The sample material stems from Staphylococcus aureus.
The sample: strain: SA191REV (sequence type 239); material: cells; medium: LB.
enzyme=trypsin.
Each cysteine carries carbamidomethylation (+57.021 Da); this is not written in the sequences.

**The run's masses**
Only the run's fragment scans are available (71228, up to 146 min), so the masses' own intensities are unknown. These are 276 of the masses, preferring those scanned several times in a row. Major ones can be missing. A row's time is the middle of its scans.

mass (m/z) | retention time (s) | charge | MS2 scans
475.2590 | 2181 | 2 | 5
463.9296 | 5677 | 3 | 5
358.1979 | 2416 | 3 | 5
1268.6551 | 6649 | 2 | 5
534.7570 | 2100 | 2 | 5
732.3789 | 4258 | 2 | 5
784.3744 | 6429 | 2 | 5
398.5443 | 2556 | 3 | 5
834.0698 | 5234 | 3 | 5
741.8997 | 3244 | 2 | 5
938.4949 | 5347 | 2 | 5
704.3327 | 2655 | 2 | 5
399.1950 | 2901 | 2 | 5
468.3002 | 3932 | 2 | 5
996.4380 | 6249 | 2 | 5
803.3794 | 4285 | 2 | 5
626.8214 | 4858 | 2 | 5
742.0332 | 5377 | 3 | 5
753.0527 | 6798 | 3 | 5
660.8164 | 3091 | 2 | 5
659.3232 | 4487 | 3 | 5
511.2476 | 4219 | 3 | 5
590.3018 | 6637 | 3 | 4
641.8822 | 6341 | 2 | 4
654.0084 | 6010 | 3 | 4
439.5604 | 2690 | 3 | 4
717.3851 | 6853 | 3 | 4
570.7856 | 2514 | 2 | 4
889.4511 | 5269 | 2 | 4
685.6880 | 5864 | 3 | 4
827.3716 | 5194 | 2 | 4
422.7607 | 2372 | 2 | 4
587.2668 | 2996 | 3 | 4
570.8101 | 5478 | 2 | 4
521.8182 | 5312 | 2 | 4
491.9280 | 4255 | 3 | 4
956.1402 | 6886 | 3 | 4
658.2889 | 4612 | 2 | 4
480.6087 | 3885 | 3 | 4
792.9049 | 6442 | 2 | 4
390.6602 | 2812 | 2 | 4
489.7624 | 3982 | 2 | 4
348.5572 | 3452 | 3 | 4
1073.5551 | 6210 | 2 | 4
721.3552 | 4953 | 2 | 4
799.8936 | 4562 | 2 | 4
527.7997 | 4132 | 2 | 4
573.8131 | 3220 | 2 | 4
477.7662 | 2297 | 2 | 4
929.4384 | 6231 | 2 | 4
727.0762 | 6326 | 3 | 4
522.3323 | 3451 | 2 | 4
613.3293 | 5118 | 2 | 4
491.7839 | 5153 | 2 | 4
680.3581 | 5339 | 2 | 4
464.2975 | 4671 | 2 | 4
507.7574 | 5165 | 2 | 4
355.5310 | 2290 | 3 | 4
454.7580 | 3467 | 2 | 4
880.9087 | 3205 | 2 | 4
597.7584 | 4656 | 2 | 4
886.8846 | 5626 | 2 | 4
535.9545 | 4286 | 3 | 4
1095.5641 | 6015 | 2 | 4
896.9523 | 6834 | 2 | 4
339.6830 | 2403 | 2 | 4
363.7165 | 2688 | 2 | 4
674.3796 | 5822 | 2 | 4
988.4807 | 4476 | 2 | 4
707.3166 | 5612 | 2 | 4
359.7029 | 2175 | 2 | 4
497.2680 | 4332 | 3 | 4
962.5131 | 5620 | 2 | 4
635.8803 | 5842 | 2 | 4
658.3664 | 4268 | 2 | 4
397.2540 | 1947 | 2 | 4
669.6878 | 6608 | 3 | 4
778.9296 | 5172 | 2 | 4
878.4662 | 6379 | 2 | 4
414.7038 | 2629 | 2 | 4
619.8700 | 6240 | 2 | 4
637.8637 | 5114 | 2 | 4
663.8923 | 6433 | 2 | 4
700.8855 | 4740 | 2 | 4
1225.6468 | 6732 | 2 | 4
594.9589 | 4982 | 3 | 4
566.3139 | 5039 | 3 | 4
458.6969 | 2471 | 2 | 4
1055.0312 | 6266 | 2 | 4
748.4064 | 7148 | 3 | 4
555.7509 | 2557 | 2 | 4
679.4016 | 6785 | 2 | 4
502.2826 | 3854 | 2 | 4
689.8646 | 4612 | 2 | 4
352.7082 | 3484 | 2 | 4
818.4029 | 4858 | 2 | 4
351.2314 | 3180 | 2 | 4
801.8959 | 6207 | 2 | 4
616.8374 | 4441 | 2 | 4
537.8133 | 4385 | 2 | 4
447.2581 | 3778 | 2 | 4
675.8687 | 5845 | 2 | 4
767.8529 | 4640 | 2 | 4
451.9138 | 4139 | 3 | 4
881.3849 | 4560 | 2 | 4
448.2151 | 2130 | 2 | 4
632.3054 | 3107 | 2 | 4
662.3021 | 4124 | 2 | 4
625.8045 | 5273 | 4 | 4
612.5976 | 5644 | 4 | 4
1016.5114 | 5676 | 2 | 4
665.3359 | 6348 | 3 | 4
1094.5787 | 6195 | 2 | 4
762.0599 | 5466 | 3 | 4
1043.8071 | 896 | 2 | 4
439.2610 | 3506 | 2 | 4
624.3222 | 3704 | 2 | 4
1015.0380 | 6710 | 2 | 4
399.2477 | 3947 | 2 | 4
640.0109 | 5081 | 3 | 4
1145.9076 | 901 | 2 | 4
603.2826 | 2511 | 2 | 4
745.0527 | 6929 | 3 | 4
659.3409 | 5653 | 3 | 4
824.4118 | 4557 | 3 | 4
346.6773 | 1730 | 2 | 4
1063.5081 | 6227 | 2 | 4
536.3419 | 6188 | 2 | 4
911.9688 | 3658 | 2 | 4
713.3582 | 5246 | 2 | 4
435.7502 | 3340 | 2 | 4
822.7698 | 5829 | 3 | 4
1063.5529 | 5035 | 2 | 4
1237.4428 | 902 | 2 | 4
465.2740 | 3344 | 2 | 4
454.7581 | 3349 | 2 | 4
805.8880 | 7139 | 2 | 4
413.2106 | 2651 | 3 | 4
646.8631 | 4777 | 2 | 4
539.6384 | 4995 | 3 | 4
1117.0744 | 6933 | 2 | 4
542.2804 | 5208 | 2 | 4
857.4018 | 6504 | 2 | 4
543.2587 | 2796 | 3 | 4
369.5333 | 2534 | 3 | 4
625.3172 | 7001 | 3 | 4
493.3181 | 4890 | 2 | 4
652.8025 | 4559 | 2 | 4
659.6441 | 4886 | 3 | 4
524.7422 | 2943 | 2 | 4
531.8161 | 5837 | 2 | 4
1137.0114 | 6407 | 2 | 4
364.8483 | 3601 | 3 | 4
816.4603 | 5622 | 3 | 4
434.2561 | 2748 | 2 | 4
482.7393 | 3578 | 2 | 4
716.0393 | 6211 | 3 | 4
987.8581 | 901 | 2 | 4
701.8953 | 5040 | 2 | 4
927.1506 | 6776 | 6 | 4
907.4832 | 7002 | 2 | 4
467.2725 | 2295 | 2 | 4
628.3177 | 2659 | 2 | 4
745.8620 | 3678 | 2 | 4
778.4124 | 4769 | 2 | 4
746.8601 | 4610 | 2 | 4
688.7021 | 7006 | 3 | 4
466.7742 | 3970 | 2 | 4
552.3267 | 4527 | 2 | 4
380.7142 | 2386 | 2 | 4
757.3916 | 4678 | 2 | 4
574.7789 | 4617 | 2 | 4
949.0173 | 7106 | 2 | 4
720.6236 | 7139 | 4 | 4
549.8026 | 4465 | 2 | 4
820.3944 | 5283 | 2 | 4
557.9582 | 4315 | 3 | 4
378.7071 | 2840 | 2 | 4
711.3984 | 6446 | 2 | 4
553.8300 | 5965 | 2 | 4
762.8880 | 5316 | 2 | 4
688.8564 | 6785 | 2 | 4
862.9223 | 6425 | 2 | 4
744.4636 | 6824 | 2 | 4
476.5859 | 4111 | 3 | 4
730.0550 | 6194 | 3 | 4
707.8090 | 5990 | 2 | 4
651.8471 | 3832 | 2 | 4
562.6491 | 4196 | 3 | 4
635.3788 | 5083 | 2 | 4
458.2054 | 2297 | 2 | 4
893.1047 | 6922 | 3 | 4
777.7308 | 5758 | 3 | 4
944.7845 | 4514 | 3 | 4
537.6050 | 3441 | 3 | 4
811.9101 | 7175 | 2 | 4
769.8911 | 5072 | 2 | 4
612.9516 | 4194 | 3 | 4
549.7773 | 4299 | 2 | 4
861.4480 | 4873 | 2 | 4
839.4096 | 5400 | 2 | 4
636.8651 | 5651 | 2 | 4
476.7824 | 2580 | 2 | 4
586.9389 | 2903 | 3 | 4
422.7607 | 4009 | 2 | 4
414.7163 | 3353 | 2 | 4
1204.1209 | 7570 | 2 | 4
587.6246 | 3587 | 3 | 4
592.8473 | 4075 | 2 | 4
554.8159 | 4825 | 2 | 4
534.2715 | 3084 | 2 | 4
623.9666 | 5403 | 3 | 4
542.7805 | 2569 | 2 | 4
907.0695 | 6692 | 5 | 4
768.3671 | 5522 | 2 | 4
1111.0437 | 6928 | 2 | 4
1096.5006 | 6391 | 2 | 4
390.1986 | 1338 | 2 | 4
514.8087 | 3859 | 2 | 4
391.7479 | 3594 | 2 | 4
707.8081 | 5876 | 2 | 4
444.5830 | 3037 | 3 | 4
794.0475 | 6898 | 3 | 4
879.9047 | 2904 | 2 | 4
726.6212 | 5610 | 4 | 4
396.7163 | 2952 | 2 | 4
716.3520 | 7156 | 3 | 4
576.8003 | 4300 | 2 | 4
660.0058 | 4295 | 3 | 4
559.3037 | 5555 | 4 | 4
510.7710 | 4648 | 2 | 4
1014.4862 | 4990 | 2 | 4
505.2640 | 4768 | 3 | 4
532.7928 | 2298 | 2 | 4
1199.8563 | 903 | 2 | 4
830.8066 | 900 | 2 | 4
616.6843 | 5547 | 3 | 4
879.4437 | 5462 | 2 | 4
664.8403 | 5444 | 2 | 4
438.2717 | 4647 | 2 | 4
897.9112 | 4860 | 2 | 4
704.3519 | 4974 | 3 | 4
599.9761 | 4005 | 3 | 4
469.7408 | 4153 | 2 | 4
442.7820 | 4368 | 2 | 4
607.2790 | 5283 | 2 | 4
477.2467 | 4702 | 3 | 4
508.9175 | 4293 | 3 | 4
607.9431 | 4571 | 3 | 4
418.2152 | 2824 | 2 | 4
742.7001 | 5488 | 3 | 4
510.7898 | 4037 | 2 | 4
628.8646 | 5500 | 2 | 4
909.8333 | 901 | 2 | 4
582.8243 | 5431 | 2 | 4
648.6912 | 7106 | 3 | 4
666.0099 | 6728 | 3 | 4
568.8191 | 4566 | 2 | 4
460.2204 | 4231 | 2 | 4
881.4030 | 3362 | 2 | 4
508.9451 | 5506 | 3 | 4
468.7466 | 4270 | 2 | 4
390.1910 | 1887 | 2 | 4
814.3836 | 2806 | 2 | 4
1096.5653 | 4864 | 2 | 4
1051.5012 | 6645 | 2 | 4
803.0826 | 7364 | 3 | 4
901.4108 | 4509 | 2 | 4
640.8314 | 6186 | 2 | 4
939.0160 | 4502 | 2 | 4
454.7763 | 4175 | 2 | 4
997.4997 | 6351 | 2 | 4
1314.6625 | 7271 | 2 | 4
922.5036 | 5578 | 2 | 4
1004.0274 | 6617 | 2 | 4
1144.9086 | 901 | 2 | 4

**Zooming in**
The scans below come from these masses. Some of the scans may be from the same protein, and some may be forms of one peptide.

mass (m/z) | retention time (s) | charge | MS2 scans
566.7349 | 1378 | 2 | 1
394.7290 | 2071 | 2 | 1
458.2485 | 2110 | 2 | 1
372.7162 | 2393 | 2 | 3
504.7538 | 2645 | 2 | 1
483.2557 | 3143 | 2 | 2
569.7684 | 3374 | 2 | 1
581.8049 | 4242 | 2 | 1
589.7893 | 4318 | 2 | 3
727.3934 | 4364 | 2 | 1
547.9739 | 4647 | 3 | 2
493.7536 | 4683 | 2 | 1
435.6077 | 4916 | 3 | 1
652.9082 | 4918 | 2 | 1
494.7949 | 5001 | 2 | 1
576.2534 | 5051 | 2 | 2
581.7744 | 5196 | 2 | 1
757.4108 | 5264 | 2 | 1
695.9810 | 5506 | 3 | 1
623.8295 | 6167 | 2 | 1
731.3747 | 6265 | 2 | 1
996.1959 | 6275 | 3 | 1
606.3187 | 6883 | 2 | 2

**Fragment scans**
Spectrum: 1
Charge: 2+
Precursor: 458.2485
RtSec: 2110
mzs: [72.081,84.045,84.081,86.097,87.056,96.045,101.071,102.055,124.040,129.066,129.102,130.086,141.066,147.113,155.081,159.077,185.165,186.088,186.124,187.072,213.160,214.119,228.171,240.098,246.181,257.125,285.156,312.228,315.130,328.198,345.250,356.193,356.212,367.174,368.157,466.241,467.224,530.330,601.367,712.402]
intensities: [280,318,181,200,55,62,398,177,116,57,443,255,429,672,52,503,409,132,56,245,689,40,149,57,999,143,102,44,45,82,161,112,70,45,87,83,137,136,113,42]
Proposed peptides:
* GEQAANVVK (0.99)
Protein: Cold shock protein CspA (cspC, O33592)
Annotated peaks: 72.081 immonium V; 84.045 immonium E-H2O; 84.081 immonium K-NH3; 87.056 immonium N; 101.071 immonium Q; 102.055 immonium E; 129.102 y1-H2O; 130.086 y1-NH3; 147.113 y1; 159.077 a2; 186.088 internal AN; 186.124 internal NV-CO; 187.072 b2; 214.119 internal NV; 228.171 y2-H2O; 246.181 y2; 257.125 internal AAN; 285.156 internal ANV; 315.130 b3; 345.250 y3; 356.193 internal AANV; 368.157 b4-H2O; 530.330 y5; 601.367 y6; 712.402 y7-NH3

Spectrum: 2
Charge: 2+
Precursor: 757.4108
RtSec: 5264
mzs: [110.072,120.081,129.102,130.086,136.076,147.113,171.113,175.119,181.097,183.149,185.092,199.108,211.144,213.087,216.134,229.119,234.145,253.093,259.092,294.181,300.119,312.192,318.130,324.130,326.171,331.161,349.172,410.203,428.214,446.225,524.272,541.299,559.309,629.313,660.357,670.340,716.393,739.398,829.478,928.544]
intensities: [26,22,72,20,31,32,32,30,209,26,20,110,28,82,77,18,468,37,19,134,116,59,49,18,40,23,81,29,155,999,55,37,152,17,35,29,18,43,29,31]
Proposed peptides:
* EEIDVVILTTPER (0.90)
Protein: Redox-sensing transcriptional repressor Rex (rex, P60385)
Annotated peaks: 175.119 y1; 259.092 b2; 716.393 y6; 829.478 y7; 928.544 y8

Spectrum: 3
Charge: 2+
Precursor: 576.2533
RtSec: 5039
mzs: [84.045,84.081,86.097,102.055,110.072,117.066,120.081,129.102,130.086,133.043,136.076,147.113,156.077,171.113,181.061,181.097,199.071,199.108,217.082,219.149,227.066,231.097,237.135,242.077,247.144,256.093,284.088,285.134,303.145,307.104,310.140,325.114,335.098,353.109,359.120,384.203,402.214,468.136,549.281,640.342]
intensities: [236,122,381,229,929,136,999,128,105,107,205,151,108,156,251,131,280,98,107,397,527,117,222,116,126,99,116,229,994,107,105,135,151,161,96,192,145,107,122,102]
Proposed peptides:
* EDGSDVFVHF (0.80)
Protein: Cold shock protein CspA (cspC, O33592), if the peptide is right
Annotated peaks: 84.045 immonium E-H2O; 102.055 a1; 110.072 immonium H; 120.081 immonium F; 217.082 a2; 219.149 internal VF-CO; 227.066 b2-H2O; 237.135 internal VH; 247.144 internal VF; 284.088 b3-H2O; 285.134 y2-H2O; 303.145 y2; 384.203 y3-H2O; 402.214 y3; 549.281 y4

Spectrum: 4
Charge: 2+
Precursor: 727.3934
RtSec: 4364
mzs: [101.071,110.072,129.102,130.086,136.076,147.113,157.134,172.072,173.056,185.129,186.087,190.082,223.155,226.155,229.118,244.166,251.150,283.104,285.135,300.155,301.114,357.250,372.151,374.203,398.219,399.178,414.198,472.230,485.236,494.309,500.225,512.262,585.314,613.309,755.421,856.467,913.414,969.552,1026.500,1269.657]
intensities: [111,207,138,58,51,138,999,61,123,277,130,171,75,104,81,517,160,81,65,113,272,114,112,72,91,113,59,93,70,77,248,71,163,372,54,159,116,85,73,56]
Proposed peptides:
* AIDGQITNFHLPK (0.99)
Protein: S-adenosylmethionine:tRNA ribosyltransferase-isomerase (queA, P65950)
Annotated peaks: 101.071 immonium Q; 110.072 immonium H; 129.102 y1-H2O; 130.086 y1-NH3; 147.113 y1; 157.134 a2; 173.056 internal DG; 185.129 b2; 186.087 internal GQ; 223.155 internal HL-CO; 226.155 y2-H2O; 229.118 internal ID; 244.166 y2; 251.150 internal HL; 285.135 internal FH; 300.155 b3; 301.114 internal DGQ; 357.250 y3; 398.219 internal FHL; 399.178 internal NFH; 414.198 internal IDGQ; 485.236 b5; 494.309 y4; 500.225 internal TNFH; 512.262 internal NFHL; 755.421 y6; 856.467 y7; 969.552 y8; 1269.657 y11

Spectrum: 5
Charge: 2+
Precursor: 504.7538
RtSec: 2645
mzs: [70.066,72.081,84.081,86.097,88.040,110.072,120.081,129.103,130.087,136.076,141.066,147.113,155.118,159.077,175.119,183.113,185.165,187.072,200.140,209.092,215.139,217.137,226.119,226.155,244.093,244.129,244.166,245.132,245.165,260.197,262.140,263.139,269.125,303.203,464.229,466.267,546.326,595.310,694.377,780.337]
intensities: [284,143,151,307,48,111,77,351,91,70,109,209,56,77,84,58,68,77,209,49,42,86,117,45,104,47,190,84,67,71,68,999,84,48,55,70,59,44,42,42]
Proposed peptides:
* ADGAVEYGVK (0.99)
Protein: Isoprenylcysteine carboxyl methyltransferase family protein (E1948_01105, A0AAE6EXM5)
Annotated peaks: 72.081 immonium V; 84.081 immonium K-NH3; 88.040 immonium D; 129.103 y1-H2O; 130.087 y1-NH3; 136.076 immonium Y; 147.113 y1; 159.077 a2; 187.072 b2; 244.093 b3; 303.203 y3; 466.267 y4; 595.310 y5; 694.377 y6

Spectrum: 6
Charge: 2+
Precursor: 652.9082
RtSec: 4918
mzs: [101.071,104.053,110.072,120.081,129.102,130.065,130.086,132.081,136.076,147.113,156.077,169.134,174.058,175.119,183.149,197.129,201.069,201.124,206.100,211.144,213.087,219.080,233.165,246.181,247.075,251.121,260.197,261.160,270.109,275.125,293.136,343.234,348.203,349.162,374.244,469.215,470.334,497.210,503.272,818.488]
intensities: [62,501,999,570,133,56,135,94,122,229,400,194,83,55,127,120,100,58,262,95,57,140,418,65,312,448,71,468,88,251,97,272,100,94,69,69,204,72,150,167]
Proposed peptides:
* LFILPNHPIIK (0.99)
Protein: Isoprenylcysteine carboxyl methyltransferase family protein (E1948_01105, A0AAE6EXM5)
Annotated peaks: 110.072 immonium H; 120.081 immonium F; 129.102 y1-H2O; 130.086 y1-NH3; 147.113 y1; 183.149 internal LP-CO; 211.144 internal LP; 233.165 a2; 260.197 y2; 261.160 b2; 348.203 internal HPI; 349.162 internal PNH; 374.244 b3; 470.334 y4; 818.488 y7

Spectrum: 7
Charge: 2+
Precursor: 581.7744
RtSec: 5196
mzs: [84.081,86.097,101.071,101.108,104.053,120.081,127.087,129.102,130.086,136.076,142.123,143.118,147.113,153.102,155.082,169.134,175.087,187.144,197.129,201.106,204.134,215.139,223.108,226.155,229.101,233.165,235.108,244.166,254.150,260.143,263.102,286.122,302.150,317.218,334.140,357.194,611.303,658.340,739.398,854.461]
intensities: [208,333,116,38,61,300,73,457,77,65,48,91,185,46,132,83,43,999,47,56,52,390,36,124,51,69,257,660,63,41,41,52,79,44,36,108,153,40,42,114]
Proposed peptides:
* DFSYFGELGK (0.90)
Protein: Redox-sensing transcriptional repressor Rex (rex, P60385)
Annotated peaks: 84.081 immonium K-NH3; 86.097 immonium L/I; 101.108 immonium K; 120.081 immonium F; 129.102 y1-H2O; 130.086 y1-NH3; 136.076 immonium Y; 147.113 y1; 204.134 y2; 235.108 a2; 263.102 b2; 317.218 y3; 334.140 internal FGE

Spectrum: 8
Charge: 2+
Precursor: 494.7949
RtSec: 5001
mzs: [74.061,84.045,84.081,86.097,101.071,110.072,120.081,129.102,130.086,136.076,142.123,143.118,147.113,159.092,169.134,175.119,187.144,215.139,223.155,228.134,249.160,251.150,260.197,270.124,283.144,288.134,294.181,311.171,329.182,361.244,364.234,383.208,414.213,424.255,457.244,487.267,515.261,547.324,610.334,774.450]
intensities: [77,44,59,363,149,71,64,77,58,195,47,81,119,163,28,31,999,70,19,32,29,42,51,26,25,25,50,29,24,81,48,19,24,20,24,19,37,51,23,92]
Proposed peptides:
* TLGGIWTLK (0.99)
Protein: Isoprenylcysteine carboxyl methyltransferase family protein (E1948_01105, A0AAE6EXM5)
Annotated peaks: 74.061 a1; 84.081 immonium K-NH3; 86.097 immonium L/I; 129.102 y1-H2O; 130.086 y1-NH3; 147.113 y1; 159.092 immonium W; 187.144 a2; 215.139 b2; 228.134 internal LGG; 260.197 y2; 270.124 internal WT-H2O; 288.134 internal WT; 311.171 b4-H2O; 329.182 b4; 361.244 y3; 414.213 internal GGIW; 424.255 b5-H2O; 547.324 y4; 610.334 b6-H2O; 774.450 y7

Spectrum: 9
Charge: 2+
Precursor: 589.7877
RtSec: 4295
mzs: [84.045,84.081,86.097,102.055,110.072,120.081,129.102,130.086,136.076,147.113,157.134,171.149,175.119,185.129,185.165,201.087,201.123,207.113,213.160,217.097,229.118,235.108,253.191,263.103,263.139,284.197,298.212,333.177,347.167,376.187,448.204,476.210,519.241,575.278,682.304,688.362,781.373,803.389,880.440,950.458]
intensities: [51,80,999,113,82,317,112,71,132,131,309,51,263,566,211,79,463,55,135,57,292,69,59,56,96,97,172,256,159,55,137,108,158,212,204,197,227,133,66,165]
Proposed peptides:
* VEFDIVEGDR (0.99)
Protein: Cold shock protein CspA (cspC, O33592)
Annotated peaks: 84.045 immonium E-H2O; 86.097 immonium L/I; 102.055 immonium E; 120.081 immonium F; 175.119 y1; 185.165 internal IV-CO; 201.123 a2; 213.160 internal IV; 229.118 b2; 235.108 internal FD-CO; 263.103 internal FD; 347.167 y3; 376.187 b3; 476.210 y4; 575.278 y5; 688.362 y6; 803.389 y7; 950.458 y8

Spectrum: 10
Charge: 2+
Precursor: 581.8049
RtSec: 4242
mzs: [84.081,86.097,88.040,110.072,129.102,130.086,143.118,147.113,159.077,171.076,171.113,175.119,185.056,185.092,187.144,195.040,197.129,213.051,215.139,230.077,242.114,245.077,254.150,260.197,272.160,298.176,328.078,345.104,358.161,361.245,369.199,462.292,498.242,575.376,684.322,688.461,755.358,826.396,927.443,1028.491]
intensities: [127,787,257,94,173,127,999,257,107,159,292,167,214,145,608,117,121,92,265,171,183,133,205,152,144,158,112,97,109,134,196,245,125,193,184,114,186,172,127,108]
Proposed peptides:
* DNDELITTLK as its M+1 isotope (0.99)
Protein: Redox-sensing transcriptional repressor Rex (rex, P60385)
Annotated peaks: 84.081 immonium K-NH3; 86.097 immonium L/I; 88.040 a1; 129.102 y1-H2O; 130.086 y1-NH3; 147.113 y1; 213.051 b2-NH3; 230.077 b2; 260.197 y2; 328.078 b3-NH3; 345.104 b3; 358.161 internal DEL; 361.245 y3; 462.292 y4; 575.376 y5; 688.461 y6

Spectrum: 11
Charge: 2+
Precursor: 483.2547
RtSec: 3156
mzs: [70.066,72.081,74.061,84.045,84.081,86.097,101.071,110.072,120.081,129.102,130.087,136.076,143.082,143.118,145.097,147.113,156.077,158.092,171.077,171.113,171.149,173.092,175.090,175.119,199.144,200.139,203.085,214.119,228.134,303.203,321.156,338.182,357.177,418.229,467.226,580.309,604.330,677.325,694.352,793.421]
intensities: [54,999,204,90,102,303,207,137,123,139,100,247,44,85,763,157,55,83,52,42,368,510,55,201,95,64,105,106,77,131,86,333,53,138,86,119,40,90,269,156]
Proposed peptides:
* TAVNLEYR (0.99)
Protein: S-adenosylmethionine:tRNA ribosyltransferase-isomerase (queA, P65950)
Annotated peaks: 72.081 immonium V; 74.061 a1; 84.045 immonium E-H2O; 86.097 immonium L/I; 136.076 immonium Y; 143.118 internal AV-CO; 145.097 a2; 158.092 y1-NH3; 171.113 internal AV; 173.092 b2; 175.119 y1; 200.139 internal NL-CO; 214.119 internal VN; 228.134 internal NL; 321.156 y2-NH3; 338.182 y2; 357.177 internal NLE; 467.226 y3; 580.309 y4; 677.325 y5-NH3; 694.352 y5; 793.421 y6

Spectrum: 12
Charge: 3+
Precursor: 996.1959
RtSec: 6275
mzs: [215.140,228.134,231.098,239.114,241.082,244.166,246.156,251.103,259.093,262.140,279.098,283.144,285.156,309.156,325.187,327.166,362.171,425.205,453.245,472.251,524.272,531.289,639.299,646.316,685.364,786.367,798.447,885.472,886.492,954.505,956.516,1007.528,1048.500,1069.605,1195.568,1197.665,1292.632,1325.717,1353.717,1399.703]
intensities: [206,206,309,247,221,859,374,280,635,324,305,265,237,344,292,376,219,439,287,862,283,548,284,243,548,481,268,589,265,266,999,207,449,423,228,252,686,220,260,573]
Proposed peptides:
* INTPSDVQVHQIDLGIELQSLLFFMK as its M+1 isotope (0.40)
Protein: Redox-sensing transcriptional repressor Rex (rex, P60385), if the peptide is right
Annotated peaks: 228.134 b2; 685.364 y5; 798.447 y6; 954.505 b9; 1007.528 y17-H2O^2

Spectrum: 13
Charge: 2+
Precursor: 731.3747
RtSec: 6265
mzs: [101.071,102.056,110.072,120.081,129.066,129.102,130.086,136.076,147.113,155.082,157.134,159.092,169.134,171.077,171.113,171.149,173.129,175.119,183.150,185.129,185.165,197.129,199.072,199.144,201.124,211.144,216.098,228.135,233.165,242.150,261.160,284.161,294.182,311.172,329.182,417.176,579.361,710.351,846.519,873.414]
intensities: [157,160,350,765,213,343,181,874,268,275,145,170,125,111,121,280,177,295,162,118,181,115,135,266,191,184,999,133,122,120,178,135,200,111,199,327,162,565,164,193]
Proposed peptides:
* TNIFIYPGFDFK (0.99)
Protein: S-adenosylmethionine:tRNA ribosyltransferase-isomerase (queA, P65950)
Annotated peaks: 120.081 immonium F; 129.102 y1-H2O; 130.086 y1-NH3; 136.076 immonium Y; 147.113 y1; 155.082 internal PG; 199.072 b2-NH3; 216.098 b2; 228.135 internal NI; 233.165 internal IF-CO; 261.160 internal IF; 294.182 y2; 311.172 b3-H2O; 329.182 b3; 417.176 internal PGFD; 710.351 y6; 873.414 y7

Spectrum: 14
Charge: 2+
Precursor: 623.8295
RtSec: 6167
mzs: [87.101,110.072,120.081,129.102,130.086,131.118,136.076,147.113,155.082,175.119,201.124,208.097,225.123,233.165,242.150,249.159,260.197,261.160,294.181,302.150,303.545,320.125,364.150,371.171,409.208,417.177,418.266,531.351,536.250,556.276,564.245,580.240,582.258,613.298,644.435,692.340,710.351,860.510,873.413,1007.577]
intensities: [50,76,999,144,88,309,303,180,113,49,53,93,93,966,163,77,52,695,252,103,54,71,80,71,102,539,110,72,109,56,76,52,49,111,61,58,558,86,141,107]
Against scan 13, the neutral mass is about 215.09 Da lighter. The peaks in common include that scan's y1, y2, y6 and y7.
Proposed peptides:
* IFIYPGFDFK (0.99)
Protein: S-adenosylmethionine:tRNA ribosyltransferase-isomerase (queA, P65950)
Annotated peaks: 120.081 immonium F; 129.102 y1-H2O; 130.086 y1-NH3; 136.076 immonium Y; 147.113 y1; 155.082 internal PG; 233.165 a2; 261.160 b2; 294.181 y2; 302.150 internal PGF; 320.125 internal GFD; 409.208 y3; 417.177 internal PGFD; 556.276 y4; 564.245 internal PGFDF; 613.298 y5; 692.340 y6-H2O; 710.351 y6; 873.413 y7

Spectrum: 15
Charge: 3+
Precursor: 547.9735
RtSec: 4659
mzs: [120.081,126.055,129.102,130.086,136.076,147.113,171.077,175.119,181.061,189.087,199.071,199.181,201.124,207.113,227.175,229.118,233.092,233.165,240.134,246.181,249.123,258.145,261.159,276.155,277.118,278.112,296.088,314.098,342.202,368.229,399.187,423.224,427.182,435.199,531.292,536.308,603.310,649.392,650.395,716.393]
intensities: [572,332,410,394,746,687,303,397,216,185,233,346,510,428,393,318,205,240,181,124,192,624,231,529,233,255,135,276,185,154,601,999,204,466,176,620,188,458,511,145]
Proposed peptides:
* KEEIDVVILTTPER (0.90)
Protein: Redox-sensing transcriptional repressor Rex (rex, P60385)
Annotated peaks: 175.119 y1; 240.134 b2-H2O; 258.145 b2; 603.310 y5; 716.393 y6

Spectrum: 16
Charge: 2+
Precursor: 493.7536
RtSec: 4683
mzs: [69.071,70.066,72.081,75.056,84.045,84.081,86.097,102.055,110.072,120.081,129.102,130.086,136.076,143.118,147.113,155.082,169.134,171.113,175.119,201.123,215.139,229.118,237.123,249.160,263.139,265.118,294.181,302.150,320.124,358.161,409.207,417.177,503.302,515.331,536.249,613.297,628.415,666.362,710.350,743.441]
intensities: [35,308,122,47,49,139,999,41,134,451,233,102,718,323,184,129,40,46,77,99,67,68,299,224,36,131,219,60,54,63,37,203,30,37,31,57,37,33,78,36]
Against scan 14, the neutral mass is about 260.15 Da lighter. The peaks in common include scan 14's y1, y2, y3, y5 and y6.
Proposed peptides:
* IYPGFDFK (0.85)
Protein: S-adenosylmethionine:tRNA ribosyltransferase-isomerase (queA, P65950)
Annotated peaks: 70.066 immonium P; 84.081 immonium K-NH3; 86.097 immonium L/I; 120.081 immonium F; 129.102 y1-H2O; 130.086 y1-NH3; 136.076 immonium Y; 147.113 y1; 155.082 internal PG; 249.160 a2; 294.181 y2; 302.150 internal PGF; 320.124 internal GFD; 409.207 y3; 417.177 internal PGFD; 613.297 y5; 710.350 y6

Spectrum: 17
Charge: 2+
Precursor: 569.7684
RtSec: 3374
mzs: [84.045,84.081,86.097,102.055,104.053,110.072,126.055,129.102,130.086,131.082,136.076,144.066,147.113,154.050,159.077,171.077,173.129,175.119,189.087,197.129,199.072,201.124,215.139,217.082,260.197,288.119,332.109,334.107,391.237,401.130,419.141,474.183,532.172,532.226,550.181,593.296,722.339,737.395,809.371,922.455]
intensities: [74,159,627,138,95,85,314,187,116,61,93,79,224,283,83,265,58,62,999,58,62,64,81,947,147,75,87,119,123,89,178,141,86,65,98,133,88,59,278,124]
Proposed peptides:
* SELSESDMIK (0.99)
Protein: Redox-sensing transcriptional repressor Rex (rex, P60385)
Annotated peaks: 84.045 immonium E-H2O; 84.081 immonium K-NH3; 86.097 immonium L/I; 102.055 immonium E; 104.053 immonium M; 129.102 y1-H2O; 130.086 y1-NH3; 147.113 y1; 173.129 internal LS-CO; 189.087 a2; 199.072 b2-H2O; 201.124 internal LS; 217.082 b2; 260.197 y2; 332.109 internal ESD; 334.107 internal SDM; 391.237 y3; 419.141 internal SESD; 593.296 y5; 722.339 y6; 809.371 y7; 922.455 y8

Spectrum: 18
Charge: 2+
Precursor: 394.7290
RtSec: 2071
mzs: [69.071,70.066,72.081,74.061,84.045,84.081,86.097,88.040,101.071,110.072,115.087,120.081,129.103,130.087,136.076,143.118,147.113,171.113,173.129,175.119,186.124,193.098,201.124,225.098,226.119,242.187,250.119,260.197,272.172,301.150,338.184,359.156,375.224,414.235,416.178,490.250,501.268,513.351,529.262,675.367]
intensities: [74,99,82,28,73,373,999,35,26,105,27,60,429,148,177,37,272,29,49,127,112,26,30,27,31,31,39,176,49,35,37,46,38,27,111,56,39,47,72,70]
Proposed peptides:
* KIGDDIK (0.90)
* IKGDDIK (0.05)
Protein: Phosphatidylinositol kinase (G0X02_00325, A0A6G4IQ20)
Annotated peaks, assuming the first: 84.081 immonium K-NH3; 86.097 immonium L/I; 88.040 immonium D; 129.103 y1-H2O; 130.087 y1-NH3; 143.118 internal IG-CO; 147.113 y1; 171.113 internal IG; 242.187 b2; 260.197 y2; 375.224 y3; 414.235 b4; 490.250 y4; 501.268 a5; 529.262 b5

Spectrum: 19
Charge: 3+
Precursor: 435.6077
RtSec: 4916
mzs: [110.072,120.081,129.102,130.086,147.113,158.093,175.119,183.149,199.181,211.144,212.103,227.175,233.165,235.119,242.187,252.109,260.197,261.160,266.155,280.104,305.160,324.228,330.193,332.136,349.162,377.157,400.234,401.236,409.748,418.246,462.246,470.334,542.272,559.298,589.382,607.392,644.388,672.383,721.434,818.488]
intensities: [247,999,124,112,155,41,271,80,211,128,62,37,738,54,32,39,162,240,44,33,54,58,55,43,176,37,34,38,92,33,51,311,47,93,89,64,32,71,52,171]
Same neutral mass as scan 6, in a different charge state and at about the same time. Shared peaks include that scan's b2, y1, y2, y4 and y7.
Proposed peptides:
* LFILPNHPIIK (0.99)
Protein: Isoprenylcysteine carboxyl methyltransferase family protein (E1948_01105, A0AAE6EXM5)
Annotated peaks: 110.072 immonium H; 120.081 immonium F; 129.102 y1-H2O; 130.086 y1-NH3; 147.113 y1; 183.149 internal LP-CO; 199.181 internal IL-CO; 211.144 internal LP; 212.103 internal PN; 227.175 internal IL; 233.165 a2; 235.119 internal HP; 242.187 y2-H2O; 252.109 internal NH; 260.197 y2; 261.160 b2; 324.228 internal ILP; 349.162 internal PNH; 401.236 y7-NH3^2; 409.748 y7^2; 418.246 b7^2; 462.246 internal LPNH; 470.334 y4; 559.298 internal PNHPI; 607.392 y5; 672.383 internal PNHPII; 721.434 y6; 818.488 y7

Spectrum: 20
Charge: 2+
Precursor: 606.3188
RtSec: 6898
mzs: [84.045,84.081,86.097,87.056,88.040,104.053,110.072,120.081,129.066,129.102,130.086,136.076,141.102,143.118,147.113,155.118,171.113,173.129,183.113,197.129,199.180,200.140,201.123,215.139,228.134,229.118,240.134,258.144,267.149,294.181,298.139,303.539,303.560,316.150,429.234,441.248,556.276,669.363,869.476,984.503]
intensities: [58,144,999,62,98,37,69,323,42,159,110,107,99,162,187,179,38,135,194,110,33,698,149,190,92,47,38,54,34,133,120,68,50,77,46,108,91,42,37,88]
Proposed peptides:
* NIDSLLDFFK (0.99)
Protein: Redox-sensing transcriptional repressor Rex (rex, P60385)
Annotated peaks: 84.081 immonium K-NH3; 86.097 immonium L/I; 87.056 a1; 88.040 immonium D; 120.081 immonium F; 129.102 y1-H2O; 130.086 y1-NH3; 147.113 y1; 173.129 internal SL-CO; 183.113 internal SL-H2O; 200.140 a2; 201.123 internal SL; 228.134 b2; 229.118 internal ID; 294.181 y2; 298.139 internal IDS-H2O; 316.150 internal IDS; 429.234 internal IDSL; 441.248 y3; 556.276 y4; 669.363 y5; 869.476 y7; 984.503 y8

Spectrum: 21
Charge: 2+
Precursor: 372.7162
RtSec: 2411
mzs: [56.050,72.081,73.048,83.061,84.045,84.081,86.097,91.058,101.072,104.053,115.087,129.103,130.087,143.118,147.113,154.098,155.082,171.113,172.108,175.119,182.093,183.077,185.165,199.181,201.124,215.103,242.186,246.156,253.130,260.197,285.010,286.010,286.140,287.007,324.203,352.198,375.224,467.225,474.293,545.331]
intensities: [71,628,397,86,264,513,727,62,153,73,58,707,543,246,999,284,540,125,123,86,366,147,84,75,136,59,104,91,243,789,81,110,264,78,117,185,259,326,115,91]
Proposed peptides:
* QAAVDLK (0.99)
Protein: Alkaline shock protein 23 (asp23, P0A0P8)
Annotated peaks: 72.081 immonium V; 84.045 immonium Q-NH3; 84.081 immonium K-NH3; 86.097 immonium L/I; 101.072 a1; 129.103 y1-H2O; 130.087 y1-NH3; 143.118 internal AV-CO; 147.113 y1; 171.113 internal AV; 172.108 a2; 182.093 b2-H2O; 183.077 b2-NH3; 215.103 internal VD; 242.186 y2-H2O; 253.130 b3-H2O; 260.197 y2; 286.140 internal AVD; 352.198 b4-H2O; 375.224 y3; 467.225 b5-H2O; 474.293 y4; 545.331 y5

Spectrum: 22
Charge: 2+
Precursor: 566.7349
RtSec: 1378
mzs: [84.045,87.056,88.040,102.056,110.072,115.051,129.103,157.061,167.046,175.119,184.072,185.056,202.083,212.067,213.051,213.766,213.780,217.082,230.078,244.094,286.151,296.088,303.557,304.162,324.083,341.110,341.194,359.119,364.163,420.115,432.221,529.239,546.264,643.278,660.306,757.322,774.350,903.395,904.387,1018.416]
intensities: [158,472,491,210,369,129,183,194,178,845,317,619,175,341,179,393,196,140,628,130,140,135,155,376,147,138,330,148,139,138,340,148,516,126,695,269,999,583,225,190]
Proposed peptides:
* N[Deamidated]NENNNQER (0.55)
* NN[Deamidated]ENNNQER (0.40)
Protein: Alkaline shock protein 23 (asp23, P0A0P8)
Annotated peaks, assuming the first: 84.045 immonium E-H2O; 87.056 immonium N; 88.040 a1; 102.056 immonium E; 175.119 y1; 202.083 a2; 212.067 b2-H2O; 213.051 b2-NH3; 230.078 b2; 244.094 internal NE; 286.151 y2-H2O; 304.162 y2; 341.110 b3-H2O; 359.119 b3; 432.221 y3; 529.239 y4-NH3; 546.264 y4; 643.278 y5-NH3; 660.306 y5; 757.322 y6-NH3; 774.350 y6; 903.395 y7

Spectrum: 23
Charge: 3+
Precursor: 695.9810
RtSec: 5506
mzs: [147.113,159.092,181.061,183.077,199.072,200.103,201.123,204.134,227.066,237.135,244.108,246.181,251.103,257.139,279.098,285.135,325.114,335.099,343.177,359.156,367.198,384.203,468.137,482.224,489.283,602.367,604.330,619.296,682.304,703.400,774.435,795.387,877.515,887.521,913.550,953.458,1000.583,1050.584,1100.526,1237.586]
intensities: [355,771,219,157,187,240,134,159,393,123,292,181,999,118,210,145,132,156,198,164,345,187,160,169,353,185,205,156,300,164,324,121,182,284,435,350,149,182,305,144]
Proposed peptides:
* EDGSDVFVHFSAIAEDGYK (0.90)
Protein: Cold shock protein CspA (cspC, O33592)
Annotated peaks: 147.113 y1; 227.066 b2-H2O; 359.156 internal GSDV; 367.198 y3; 384.203 internal FVH; 482.224 y4; 619.296 y11^2; 682.304 y6; 795.387 y7; 953.458 y9; 1100.526 y10; 1237.586 y11
Likely co-fragmented peptide: DYNSPTLIGWVK/2 at m/z 696.86, with 246.181 y2; 279.098 b2; 489.283 y4; 602.367 y5; 913.550 y8; 1000.583 y9

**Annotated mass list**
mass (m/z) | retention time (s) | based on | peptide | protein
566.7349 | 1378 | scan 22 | N[Deamidated]NENNNQER (site uncertain) | asp23
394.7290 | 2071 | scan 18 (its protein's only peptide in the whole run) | KIGDDIK | Phosphatidylinositol kinase (A0A6G4IQ20) (rests on one peptide)
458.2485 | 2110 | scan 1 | GEQAANVVK | cspC
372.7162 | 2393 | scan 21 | QAAVDLK | asp23
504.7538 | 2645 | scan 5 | ADGAVEYGVK | Isoprenylcysteine carboxyl methyltransferase family protein (A0AAE6EXM5)
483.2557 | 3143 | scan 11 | TAVNLEYR | queA
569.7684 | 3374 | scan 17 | SELSESDMIK | rex
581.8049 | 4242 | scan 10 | DNDELITTLK as its M+1 isotope | rex
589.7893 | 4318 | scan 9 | VEFDIVEGDR | cspC
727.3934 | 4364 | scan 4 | AIDGQITNFHLPK | queA
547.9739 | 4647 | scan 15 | KEEIDVVILTTPER | rex
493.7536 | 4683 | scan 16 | IYPGFDFK | queA
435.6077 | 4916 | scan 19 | LFILPNHPIIK | Isoprenylcysteine carboxyl methyltransferase family protein (A0AAE6EXM5)
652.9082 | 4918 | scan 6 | LFILPNHPIIK | Isoprenylcysteine carboxyl methyltransferase family protein (A0AAE6EXM5)
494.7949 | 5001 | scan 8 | TLGGIWTLK | Isoprenylcysteine carboxyl methyltransferase family protein (A0AAE6EXM5)
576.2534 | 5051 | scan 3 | EDGSDVFVHF (uncertain) | cspC, if the peptide is right
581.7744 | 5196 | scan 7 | DFSYFGELGK | rex
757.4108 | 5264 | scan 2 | EEIDVVILTTPER | rex
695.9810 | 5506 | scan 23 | EDGSDVFVHFSAIAEDGYK | cspC
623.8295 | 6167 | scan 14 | IFIYPGFDFK | queA
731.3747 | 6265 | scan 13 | TNIFIYPGFDFK | queA
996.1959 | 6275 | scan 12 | INTPSDVQVHQIDLGIELQSLLFFMK as its M+1 isotope (only a guess) | rex, if the peptide is right
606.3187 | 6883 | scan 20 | NIDSLLDFFK | rex

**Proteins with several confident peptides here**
- Scans 1, 9 and 23: 3 peptides of Cold shock protein CspA (cspC, O33592). These scans cover residues 21-39 and 47-65 of its 66 residues. Scan 3 may belong here too.
- Scans 2, 7, 10, 15, 17 and 20: 6 peptides of Redox-sensing transcriptional repressor Rex (rex, P60385). These scans cover residues 52-61, 67-86 and 134-157 of its 211 residues. Scan 12 may belong here too.
- Scans 4, 11, 13, 14 and 16: 5 peptides of S-adenosylmethionine:tRNA ribosyltransferase-isomerase (queA, P65950). These scans cover residues 277-301 and 323-330 of its 341 residues.
- Scans 5, 6, 8 and 19: 3 peptides of Isoprenylcysteine carboxyl methyltransferase family protein (E1948_01105, A0AAE6EXM5). These scans cover residues 55-64 and 115-134 of its 190 residues.
- Scans 21 and 22: 2 peptides of Alkaline shock protein 23 (asp23, P0A0P8). These scans cover residues 96-102 and 157-165 of its 169 residues.